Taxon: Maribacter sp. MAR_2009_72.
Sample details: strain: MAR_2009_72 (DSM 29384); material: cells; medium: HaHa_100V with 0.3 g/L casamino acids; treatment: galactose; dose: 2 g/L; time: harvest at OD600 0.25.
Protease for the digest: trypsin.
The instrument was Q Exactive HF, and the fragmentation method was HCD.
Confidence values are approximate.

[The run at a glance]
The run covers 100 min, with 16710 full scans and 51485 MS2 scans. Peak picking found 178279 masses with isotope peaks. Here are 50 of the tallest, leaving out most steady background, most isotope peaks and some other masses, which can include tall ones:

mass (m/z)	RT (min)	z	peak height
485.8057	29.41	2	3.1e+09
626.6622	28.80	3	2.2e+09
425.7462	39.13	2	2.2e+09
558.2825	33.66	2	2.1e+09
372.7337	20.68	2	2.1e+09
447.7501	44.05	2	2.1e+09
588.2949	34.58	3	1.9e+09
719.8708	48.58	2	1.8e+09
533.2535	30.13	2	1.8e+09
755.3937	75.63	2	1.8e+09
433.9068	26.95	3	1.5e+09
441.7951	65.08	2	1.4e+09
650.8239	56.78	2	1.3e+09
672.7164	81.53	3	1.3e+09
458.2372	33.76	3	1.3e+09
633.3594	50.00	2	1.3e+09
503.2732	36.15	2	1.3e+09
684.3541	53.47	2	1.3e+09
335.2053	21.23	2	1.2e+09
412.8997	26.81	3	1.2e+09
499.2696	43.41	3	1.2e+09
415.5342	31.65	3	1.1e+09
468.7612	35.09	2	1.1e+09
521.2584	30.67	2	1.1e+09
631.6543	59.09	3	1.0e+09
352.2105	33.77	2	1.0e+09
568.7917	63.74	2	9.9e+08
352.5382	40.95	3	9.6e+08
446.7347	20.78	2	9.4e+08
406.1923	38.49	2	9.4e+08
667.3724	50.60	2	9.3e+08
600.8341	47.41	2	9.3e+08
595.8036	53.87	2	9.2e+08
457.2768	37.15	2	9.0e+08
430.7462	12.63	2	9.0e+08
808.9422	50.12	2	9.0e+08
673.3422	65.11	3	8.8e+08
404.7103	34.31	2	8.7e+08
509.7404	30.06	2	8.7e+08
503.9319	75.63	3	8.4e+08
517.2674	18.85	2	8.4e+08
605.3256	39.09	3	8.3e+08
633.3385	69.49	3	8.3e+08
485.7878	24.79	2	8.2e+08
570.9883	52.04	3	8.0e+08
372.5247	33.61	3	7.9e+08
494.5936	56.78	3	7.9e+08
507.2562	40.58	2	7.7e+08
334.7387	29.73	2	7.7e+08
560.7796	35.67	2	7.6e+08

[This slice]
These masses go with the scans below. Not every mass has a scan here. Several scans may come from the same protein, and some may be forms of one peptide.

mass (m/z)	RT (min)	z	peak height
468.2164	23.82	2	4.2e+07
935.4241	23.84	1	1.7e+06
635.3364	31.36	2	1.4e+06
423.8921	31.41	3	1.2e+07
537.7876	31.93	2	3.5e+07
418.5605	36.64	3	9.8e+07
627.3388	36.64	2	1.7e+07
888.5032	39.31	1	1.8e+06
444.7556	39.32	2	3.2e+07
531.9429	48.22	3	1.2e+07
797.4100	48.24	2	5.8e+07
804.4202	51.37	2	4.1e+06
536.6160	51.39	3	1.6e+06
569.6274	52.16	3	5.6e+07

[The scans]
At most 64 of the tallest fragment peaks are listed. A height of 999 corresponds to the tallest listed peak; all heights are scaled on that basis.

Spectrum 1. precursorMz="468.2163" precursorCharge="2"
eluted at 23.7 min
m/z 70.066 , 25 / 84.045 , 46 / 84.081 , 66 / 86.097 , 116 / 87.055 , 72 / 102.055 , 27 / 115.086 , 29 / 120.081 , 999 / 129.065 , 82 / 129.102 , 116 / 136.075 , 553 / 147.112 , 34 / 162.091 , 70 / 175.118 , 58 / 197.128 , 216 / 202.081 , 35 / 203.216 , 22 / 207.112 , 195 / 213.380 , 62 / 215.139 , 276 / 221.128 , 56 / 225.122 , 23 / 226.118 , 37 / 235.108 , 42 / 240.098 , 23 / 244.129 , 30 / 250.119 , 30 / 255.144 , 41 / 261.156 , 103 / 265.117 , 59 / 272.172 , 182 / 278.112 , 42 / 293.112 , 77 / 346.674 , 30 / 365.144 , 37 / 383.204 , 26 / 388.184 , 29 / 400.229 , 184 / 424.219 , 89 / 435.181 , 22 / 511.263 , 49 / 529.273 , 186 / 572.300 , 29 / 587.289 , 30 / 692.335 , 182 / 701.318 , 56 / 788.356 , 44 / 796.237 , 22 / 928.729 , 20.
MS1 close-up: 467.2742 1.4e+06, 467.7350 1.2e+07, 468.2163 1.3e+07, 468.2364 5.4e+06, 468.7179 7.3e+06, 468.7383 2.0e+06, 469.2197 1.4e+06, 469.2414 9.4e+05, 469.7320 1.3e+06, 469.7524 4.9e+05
Sequence: FSNYYNK (prob. 99%)
Ion assignments: 84.081 [immonium K-NH3], 87.055 [immonium N], 120.081 [immonium F], 129.102 [y(1)-H2O], 136.075 [immonium Y], 147.112 [y(1)], 202.081 [internal SN], 207.112 [a(2)], 235.108 [b(2)], 244.129 [y(2)-NH3], 250.119 [internal NY-CO], 261.156 [y(2)], 278.112 [internal NY], 365.144 [internal SNY], 424.219 [y(3)], 788.356 [y(6)]

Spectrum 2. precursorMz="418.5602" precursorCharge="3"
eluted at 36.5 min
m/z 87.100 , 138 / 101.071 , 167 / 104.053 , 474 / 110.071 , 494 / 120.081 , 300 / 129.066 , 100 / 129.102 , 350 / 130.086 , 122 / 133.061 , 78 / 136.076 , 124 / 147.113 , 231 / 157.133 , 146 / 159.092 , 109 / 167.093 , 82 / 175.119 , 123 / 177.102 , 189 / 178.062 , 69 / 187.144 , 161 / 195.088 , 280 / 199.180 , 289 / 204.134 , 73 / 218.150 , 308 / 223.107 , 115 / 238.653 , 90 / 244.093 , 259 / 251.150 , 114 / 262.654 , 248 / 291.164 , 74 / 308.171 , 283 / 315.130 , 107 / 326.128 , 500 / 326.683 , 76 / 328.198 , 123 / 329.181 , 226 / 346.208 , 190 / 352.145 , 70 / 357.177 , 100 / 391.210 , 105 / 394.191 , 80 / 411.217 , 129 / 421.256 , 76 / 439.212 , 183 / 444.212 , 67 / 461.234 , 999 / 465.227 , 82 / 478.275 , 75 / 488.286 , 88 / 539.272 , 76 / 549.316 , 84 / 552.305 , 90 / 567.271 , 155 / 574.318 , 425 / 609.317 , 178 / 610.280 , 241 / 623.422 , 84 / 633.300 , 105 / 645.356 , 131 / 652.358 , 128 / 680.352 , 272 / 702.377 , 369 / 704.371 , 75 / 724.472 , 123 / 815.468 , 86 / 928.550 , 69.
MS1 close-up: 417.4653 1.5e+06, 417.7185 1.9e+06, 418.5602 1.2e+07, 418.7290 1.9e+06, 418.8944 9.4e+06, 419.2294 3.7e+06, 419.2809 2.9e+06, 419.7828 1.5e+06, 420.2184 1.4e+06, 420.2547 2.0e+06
Sequence: MGHLLGAIDQAK (prob. 99%)
Ion assignments: 101.071 [immonium Q], 104.053 [immonium M], 110.071 [immonium H], 129.066 [internal GA], 129.102 [y(1)-H2O], 130.086 [y(1)-NH3], 147.113 [y(1)], 167.093 [internal GH-CO], 195.088 [internal GH], 218.150 [y(2)], 244.093 [internal DQ], 251.150 [internal HL], 308.171 [internal GHL], 315.130 [internal DQA], 326.128 [b(3)], 328.198 [y(3)-H2O], 329.181 [y(3)-NH3], 346.208 [y(3)], 357.177 [internal IDQ], 411.217 [a(4)], 421.256 [internal GHLL], 439.212 [b(4)], 444.212 [y(4)-NH3], 461.234 [y(4)], 574.318 [y(5)], 609.317 [b(6)], 645.356 [y(6)], 652.358 [a(7)], 680.352 [b(7)], 702.377 [y(7)], 815.468 [y(8)], 928.550 [y(9)]

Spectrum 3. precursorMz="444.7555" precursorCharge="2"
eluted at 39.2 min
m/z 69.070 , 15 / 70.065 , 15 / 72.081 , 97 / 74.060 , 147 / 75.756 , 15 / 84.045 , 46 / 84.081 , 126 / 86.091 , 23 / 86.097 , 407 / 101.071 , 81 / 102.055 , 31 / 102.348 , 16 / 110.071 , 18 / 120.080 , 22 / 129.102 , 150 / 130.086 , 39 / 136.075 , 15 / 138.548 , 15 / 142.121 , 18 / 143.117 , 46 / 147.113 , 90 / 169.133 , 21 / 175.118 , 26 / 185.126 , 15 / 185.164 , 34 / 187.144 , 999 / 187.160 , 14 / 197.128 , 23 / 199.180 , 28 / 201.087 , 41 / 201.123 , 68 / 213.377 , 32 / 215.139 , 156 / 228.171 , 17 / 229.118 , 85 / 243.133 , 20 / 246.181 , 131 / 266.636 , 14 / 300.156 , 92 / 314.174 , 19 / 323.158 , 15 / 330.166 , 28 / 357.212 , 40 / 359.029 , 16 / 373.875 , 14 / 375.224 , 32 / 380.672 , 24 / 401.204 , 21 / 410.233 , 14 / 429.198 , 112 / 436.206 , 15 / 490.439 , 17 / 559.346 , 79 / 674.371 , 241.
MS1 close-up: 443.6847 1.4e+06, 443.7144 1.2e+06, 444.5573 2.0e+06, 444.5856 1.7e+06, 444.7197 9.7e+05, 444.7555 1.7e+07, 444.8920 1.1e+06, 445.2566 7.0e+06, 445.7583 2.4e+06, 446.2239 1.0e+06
Sequence: TLDLAEVK (prob. 99%)
Ion assignments: 72.081 [immonium V], 74.060 [a(1)], 84.045 [immonium E-H2O], 84.081 [immonium K-NH3], 86.097 [immonium L/I], 102.055 [immonium E], 129.102 [y(1)-H2O], 130.086 [y(1)-NH3], 147.113 [y(1)], 187.144 [a(2)], 197.128 [b(2)-H2O], 201.087 [internal AE], 201.123 [internal LD-CO], 215.139 [b(2)], 228.171 [y(2)-H2O], 229.118 [internal LD], 246.181 [y(2)], 300.156 [internal DLA], 330.166 [b(3)], 357.212 [y(3)-H2O], 375.224 [y(3)], 429.198 [internal DLAE], 559.346 [y(5)], 674.371 [y(6)]

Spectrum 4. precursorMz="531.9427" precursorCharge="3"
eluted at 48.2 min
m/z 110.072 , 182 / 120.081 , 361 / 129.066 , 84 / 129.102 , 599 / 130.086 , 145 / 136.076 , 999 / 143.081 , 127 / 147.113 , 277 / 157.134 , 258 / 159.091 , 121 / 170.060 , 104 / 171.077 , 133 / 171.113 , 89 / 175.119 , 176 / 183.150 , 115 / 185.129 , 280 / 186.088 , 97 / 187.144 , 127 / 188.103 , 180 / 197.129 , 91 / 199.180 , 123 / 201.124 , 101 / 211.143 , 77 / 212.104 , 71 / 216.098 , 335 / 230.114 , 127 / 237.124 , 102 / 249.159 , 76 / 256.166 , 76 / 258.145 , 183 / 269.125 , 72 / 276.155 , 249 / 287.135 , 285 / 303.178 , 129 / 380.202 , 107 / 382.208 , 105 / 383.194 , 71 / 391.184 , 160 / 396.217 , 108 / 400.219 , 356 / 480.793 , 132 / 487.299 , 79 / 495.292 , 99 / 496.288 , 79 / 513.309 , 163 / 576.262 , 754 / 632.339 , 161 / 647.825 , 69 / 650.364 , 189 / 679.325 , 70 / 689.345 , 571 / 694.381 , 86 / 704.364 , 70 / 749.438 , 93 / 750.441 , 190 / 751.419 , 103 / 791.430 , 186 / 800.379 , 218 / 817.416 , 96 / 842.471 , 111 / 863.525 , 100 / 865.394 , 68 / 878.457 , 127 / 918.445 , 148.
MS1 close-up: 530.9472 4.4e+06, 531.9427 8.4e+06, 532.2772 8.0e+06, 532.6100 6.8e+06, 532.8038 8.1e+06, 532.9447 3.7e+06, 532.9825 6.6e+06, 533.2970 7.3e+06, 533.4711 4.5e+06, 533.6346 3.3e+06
Sequence: NTALIYTQLGQDEK (prob. 99%)
Ion assignments: 129.102 [y(1)-H2O], 130.086 [y(1)-NH3], 136.076 [immonium Y], 147.113 [y(1)], 157.134 [internal AL-CO], 171.113 [internal LG], 185.129 [internal AL], 186.088 [internal GQ], 188.103 [a(2)], 212.104 [internal TQ-H2O], 216.098 [b(2)], 230.114 [internal TQ], 258.145 [y(2)-H2O], 269.125 [b(3)-H2O], 276.155 [y(2)], 287.135 [b(3)], 382.208 [b(4)-H2O], 383.194 [b(4)-NH3], 391.184 [y(3)], 400.219 [b(4)], 495.292 [b(5)-H2O], 576.262 [y(5)], 689.345 [y(6)], 800.379 [y(7)-NH3], 918.445 [y(8)]

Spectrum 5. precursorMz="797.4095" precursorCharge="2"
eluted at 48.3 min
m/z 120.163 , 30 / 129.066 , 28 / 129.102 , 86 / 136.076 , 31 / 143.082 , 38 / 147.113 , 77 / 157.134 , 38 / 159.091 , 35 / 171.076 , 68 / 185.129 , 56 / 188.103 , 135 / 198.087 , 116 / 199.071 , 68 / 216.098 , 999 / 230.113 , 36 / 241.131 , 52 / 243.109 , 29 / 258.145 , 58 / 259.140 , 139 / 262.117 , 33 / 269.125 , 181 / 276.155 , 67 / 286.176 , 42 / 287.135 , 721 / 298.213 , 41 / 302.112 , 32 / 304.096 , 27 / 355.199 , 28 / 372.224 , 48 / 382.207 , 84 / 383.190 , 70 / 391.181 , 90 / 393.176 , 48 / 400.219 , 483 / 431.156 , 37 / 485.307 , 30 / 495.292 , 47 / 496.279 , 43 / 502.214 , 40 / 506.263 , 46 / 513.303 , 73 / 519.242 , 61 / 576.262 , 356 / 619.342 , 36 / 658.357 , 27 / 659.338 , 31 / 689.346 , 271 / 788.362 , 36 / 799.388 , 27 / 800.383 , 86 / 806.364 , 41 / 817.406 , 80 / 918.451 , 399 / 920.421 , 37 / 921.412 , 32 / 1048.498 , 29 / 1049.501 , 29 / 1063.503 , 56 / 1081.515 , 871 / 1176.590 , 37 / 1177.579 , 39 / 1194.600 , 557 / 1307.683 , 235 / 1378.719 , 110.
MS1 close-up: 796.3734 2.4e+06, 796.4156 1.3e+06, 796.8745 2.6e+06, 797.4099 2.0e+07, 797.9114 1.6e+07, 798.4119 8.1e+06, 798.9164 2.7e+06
Same neutral mass as scan 4, at another charge and at about the same time. Recurring here: scan 4's b(3), b(4), y(1), y(2), y(3), y(5), y(6) and y(8).
Sequence: NTALIYTQLGQDEK (prob. 99%)
Ion assignments: 129.102 [y(1)-H2O], 136.076 [immonium Y], 147.113 [y(1)], 157.134 [internal AL-CO], 185.129 [internal AL], 188.103 [a(2)], 198.087 [b(2)-H2O], 199.071 [b(2)-NH3], 216.098 [b(2)], 230.113 [internal TQ], 258.145 [y(2)-H2O], 259.140 [a(3)], 269.125 [b(3)-H2O], 276.155 [y(2)], 286.176 [internal TAL], 287.135 [b(3)], 298.213 [internal ALI], 372.224 [a(4)], 382.207 [b(4)-H2O], 383.190 [b(4)-NH3], 391.181 [y(3)], 393.176 [internal YTQ], 400.219 [b(4)], 485.307 [a(5)], 495.292 [b(5)-H2O], 496.279 [b(5)-NH3], 502.214 [y(4)-NH3], 506.263 [internal IYTQ], 513.303 [b(5)], 519.242 [y(4)], 576.262 [y(5)], 658.357 [b(6)-H2O], 659.338 [b(6)-NH3], 689.346 [y(6)], 799.388 [y(7)-H2O], 800.383 [y(7)-NH3], 817.406 [y(7)], 918.451 [y(8)], 1063.503 [y(9)-H2O], 1081.515 [y(9)], 1176.590 [y(10)-H2O], 1177.579 [y(10)-NH3], 1194.600 [y(10)], 1307.683 [y(11)], 1378.719 [y(12)]

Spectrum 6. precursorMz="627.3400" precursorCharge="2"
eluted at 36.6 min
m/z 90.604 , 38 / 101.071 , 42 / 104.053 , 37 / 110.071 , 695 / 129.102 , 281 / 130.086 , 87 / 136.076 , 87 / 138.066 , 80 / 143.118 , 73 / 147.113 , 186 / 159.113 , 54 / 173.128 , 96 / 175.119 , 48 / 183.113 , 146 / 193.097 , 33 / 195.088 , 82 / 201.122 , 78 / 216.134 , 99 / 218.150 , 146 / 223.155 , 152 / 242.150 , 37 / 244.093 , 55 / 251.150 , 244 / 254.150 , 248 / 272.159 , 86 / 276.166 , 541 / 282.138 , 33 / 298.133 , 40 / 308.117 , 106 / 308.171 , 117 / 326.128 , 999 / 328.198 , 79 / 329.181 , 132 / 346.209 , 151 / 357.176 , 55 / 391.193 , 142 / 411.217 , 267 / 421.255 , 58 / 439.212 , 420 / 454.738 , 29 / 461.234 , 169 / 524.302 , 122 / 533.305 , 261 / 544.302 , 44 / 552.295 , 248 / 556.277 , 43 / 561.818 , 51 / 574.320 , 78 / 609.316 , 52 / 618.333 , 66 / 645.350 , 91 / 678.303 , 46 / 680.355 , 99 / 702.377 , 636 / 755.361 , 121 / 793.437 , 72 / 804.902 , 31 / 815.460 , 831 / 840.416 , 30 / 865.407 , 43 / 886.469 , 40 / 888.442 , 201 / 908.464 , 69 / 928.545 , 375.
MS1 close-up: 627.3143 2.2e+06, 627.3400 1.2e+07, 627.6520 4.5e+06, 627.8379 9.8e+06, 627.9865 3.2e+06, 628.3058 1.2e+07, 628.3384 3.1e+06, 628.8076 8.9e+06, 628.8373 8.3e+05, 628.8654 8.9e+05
The same neutral mass as scan 2, in a different charge state and at about the same time. The peaks in common include that scan's y(2), y(3), y(4), y(5), y(6), y(7), y(8) and y(9).
Sequence: MGHLLGAIDQAK (prob. 99%)
Ion assignments: 101.071 [immonium Q], 104.053 [immonium M], 110.071 [immonium H], 129.102 [y(1)-H2O], 130.086 [y(1)-NH3], 147.113 [y(1)], 195.088 [internal GH], 201.122 [y(2)-NH3], 218.150 [y(2)], 223.155 [internal HL-CO], 242.150 [internal LGA], 244.093 [internal DQ], 251.150 [internal HL], 298.133 [a(3)], 308.117 [b(3)-H2O], 308.171 [internal GHL], 326.128 [b(3)], 328.198 [y(3)-H2O], 329.181 [y(3)-NH3], 346.209 [y(3)], 357.176 [internal IDQ], 411.217 [a(4)], 421.255 [internal GHLL], 439.212 [b(4)], 454.738 [b(9)++], 461.234 [y(4)], 524.302 [y(10)-H2O++], 533.305 [y(10)++], 552.295 [b(5)], 561.818 [y(11)++], 574.320 [y(5)], 609.316 [b(6)], 618.333 [precursor-H2O++], 645.350 [y(6)], 680.355 [b(7)], 702.377 [y(7)], 793.437 [b(8)], 815.460 [y(8)], 908.464 [b(9)], 928.545 [y(9)]

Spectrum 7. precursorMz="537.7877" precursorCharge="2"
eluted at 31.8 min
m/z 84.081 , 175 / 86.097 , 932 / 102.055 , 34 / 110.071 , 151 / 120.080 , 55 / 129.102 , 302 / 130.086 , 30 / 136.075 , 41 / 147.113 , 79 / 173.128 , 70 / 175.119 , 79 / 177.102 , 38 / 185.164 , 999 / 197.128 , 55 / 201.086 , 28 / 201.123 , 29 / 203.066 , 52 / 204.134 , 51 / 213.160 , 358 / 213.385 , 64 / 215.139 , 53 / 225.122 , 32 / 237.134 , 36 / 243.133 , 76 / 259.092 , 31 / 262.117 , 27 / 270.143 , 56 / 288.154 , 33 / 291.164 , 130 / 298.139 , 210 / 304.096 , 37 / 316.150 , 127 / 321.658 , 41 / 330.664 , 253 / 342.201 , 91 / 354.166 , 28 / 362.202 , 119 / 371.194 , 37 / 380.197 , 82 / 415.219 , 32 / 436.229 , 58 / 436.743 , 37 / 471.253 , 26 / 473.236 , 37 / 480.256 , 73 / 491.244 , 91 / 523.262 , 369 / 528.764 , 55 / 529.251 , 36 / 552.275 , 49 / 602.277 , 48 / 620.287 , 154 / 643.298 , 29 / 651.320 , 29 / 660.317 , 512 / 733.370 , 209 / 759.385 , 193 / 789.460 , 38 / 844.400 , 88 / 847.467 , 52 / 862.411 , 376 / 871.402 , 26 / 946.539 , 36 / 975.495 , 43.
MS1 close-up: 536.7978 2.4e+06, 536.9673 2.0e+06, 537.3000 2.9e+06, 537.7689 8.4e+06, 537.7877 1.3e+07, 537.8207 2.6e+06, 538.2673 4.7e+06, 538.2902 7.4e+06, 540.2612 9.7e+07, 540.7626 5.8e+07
Sequence: VIEIEEASGK (prob. 99%)
Ion assignments: 84.081 [immonium K-NH3], 86.097 [immonium L/I], 102.055 [immonium E], 129.102 [y(1)-H2O], 130.086 [y(1)-NH3], 147.113 [y(1)], 185.164 [a(2)], 201.086 [internal EA], 204.134 [y(2)], 213.160 [b(2)], 215.139 [internal IE-CO], 225.122 [internal IE-H2O], 243.133 [internal IE], 259.092 [internal EE], 291.164 [y(3)], 342.201 [b(3)], 362.202 [y(4)], 473.236 [y(5)-H2O], 491.244 [y(5)], 602.277 [y(6)-H2O], 620.287 [y(6)], 733.370 [y(7)], 844.400 [y(8)-H2O], 862.411 [y(8)], 975.495 [y(9)]
Looks chimeric with: GFGYQGGAYR (2+), giving 175.119 [y(1)], 262.117 [b(3)], 523.262 [y(5)], 651.320 [y(6)], 871.402 [y(8)]

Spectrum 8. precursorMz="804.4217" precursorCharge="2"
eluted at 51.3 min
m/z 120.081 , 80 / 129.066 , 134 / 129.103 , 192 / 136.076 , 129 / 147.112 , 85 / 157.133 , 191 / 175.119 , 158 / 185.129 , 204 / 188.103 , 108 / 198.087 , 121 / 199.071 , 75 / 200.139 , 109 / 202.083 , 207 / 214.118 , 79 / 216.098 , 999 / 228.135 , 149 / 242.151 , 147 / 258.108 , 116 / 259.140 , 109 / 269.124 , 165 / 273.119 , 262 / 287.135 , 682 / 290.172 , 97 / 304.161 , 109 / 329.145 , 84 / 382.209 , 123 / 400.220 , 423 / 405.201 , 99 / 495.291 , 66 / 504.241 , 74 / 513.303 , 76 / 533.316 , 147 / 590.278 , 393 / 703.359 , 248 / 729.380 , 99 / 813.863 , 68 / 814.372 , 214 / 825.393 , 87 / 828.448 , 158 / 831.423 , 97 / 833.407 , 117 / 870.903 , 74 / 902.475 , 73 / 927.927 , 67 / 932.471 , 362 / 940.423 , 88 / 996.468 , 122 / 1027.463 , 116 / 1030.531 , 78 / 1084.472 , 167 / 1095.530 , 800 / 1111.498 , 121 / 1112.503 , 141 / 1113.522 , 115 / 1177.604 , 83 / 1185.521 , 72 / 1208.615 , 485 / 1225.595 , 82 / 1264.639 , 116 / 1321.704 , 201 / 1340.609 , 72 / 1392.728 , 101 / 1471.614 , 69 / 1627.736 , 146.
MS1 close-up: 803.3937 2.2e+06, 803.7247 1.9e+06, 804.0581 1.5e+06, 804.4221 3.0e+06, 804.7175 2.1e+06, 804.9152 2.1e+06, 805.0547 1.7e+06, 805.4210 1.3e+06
Against scan 4, this peptide measures about 14.02 Da heavier. The peaks in common include scan 4's b(2), b(3), b(4) and y(1). Moved by the same mass: scan 4's y(2) to 290.172, y(3) to 405.201, y(5) to 590.278, y(6) to 703.359, y(8) to 932.471.
Sequence: NTALIYTQLGQDE(+14.02)K (prob. 90%)
Ion assignments: 129.103 [y(1)-H2O], 136.076 [immonium Y], 147.112 [y(1)], 157.133 [internal AL-CO], 185.129 [internal AL], 188.103 [a(2)], 198.087 [b(2)-H2O], 199.071 [b(2)-NH3], 216.098 [b(2)], 242.151 [internal QL], 259.140 [a(3)], 269.124 [b(3)-H2O], 287.135 [b(3)], 290.172 [y(2)], 382.209 [b(4)-H2O], 400.220 [b(4)], 405.201 [y(3)], 495.291 [b(5)-H2O], 513.303 [b(5)], 590.278 [y(5)], 703.359 [y(6)], 831.423 [y(7)], 932.471 [y(8)], 1095.530 [y(9)], 1208.615 [y(10)], 1321.704 [y(11)], 1392.728 [y(12)]

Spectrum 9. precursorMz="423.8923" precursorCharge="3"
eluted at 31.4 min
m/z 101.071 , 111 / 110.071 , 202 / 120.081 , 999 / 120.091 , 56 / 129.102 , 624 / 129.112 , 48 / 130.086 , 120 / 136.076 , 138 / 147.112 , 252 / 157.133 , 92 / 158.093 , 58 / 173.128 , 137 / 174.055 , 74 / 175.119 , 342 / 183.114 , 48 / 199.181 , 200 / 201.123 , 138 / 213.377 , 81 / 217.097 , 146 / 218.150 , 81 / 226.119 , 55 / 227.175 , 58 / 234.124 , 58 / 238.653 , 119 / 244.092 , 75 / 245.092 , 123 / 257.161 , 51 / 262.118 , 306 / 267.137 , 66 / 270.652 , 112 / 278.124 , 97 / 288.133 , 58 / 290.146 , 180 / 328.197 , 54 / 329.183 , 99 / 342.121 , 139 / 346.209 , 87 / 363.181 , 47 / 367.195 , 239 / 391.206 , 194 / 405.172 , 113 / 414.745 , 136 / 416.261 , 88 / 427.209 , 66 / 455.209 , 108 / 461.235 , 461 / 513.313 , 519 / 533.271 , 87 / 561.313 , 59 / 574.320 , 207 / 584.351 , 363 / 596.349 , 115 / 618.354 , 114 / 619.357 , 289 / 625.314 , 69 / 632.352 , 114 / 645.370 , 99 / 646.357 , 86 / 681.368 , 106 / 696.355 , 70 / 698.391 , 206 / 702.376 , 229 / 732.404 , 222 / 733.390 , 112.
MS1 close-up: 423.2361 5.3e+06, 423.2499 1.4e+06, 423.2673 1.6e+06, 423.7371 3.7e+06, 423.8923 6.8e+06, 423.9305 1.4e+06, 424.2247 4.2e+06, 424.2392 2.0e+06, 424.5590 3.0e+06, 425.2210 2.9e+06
Against scan 6, this peptide measures about 15.99 Da heavier. Recurring here: that scan's y(1), y(2), y(3), y(4), y(5) and y(7). Shifted by that mass: that scan's b(3) to 342.121, b(4) to 455.209, b(6) to 625.314, b(7) to 696.355.
Sequence: M(+15.99)GHLLGAIDQAK (prob. 99%)
Ion assignments: 101.071 [immonium Q], 110.071 [immonium H], 129.102 [y(1)-H2O], 130.086 [y(1)-NH3], 147.112 [y(1)], 201.123 [y(2)-NH3], 218.150 [y(2)], 278.124 [b(3)-CH4SO], 328.197 [y(3)-H2O], 329.183 [y(3)-NH3], 342.121 [b(3)], 346.209 [y(3)], 391.206 [b(4)-CH4SO], 427.209 [a(4)], 455.209 [b(4)], 461.235 [y(4)], 561.313 [b(6)-CH4SO], 574.320 [y(5)], 625.314 [b(6)], 632.352 [b(7)-CH4SO], 696.355 [b(7)], 702.376 [y(7)]
Looks chimeric with: FNAPQIR (2+), giving 175.119 [y(1)], 262.118 [b(2)], 416.261 [y(3)], 513.313 [y(4)], 584.351 [y(5)], 698.391 [y(6)]

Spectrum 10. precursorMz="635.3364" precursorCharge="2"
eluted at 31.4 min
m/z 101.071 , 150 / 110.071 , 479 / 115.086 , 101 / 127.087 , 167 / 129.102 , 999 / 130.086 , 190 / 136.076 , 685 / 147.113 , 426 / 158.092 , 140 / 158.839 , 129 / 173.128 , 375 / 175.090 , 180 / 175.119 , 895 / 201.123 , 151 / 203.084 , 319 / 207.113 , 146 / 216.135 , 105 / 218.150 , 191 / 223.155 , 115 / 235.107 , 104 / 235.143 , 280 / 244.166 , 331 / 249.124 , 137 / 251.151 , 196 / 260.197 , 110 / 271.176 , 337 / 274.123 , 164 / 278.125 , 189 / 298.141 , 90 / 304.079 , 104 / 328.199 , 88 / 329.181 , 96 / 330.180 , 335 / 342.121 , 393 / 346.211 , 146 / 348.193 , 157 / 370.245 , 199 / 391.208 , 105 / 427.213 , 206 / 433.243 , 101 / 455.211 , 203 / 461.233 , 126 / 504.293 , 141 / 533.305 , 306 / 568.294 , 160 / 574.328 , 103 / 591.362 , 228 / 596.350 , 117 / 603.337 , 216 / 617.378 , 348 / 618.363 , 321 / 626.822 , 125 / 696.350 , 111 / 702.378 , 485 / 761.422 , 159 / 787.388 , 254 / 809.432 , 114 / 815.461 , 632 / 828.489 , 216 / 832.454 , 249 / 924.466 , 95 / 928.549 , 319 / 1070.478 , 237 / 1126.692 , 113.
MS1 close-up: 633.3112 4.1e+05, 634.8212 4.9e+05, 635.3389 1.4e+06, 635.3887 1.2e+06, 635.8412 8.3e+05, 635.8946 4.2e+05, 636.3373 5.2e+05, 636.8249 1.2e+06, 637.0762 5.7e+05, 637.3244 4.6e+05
The same neutral mass as scan 9, in a different charge state and at about the same time. Recurring here: scan 9's b(4), b(7), y(1), y(2), y(3), y(4), y(5) and y(7).
Sequence: M(+15.99)GHLLGAIDQAK (prob. 99%)
Ion assignments: 101.071 [immonium Q], 110.071 [immonium H], 129.102 [y(1)-H2O], 130.086 [y(1)-NH3], 147.113 [y(1)], 201.123 [y(2)-NH3], 218.150 [y(2)], 278.125 [b(3)-CH4SO], 328.199 [y(3)-H2O], 329.181 [y(3)-NH3], 342.121 [b(3)], 346.211 [y(3)], 391.208 [b(4)-CH4SO], 427.213 [a(4)], 455.211 [b(4)], 461.233 [y(4)], 504.293 [b(5)-CH4SO], 533.305 [y(10)++], 568.294 [b(5)], 574.328 [y(5)], 603.337 [precursor-CH4SO++], 626.822 [precursor-NH3++], 696.350 [b(7)], 702.378 [y(7)], 809.432 [b(8)], 815.461 [y(8)], 924.466 [b(9)], 928.549 [y(9)]

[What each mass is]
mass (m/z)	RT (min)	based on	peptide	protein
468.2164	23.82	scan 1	FSNYYNK	-
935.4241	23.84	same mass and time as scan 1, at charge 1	FSNYYNK	-
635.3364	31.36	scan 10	M(+15.99)GHLLGAIDQAK	-
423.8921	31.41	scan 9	M(+15.99)GHLLGAIDQAK	-
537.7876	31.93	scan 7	VIEIEEASGK	Tetratricopeptide repeat-containing protein (A0A1H4J1T3)
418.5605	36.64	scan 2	MGHLLGAIDQAK	-
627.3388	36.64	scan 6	MGHLLGAIDQAK	-
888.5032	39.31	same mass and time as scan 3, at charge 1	TLDLAEVK	-
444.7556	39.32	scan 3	TLDLAEVK	-
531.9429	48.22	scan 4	NTALIYTQLGQDEK	Tetratricopeptide repeat-containing protein (A0A1H4J1T3)
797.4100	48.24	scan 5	NTALIYTQLGQDEK	Tetratricopeptide repeat-containing protein (A0A1H4J1T3)
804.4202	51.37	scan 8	NTALIYTQLGQDE(+14.02)K	Tetratricopeptide repeat-containing protein (A0A1H4J1T3)
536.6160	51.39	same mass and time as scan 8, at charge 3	NTALIYTQLGQDE(+14.02)K	Tetratricopeptide repeat-containing protein (A0A1H4J1T3)
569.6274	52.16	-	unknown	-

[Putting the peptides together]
- Scans 4, 5, 7 and 8: 2 peptides of Tetratricopeptide repeat-containing protein (SAMN05192540_0020, A0A1H4J1T3, Maribacter dokdonensis). These scans cover residues 91-100 and 232-245 of its 420 residues.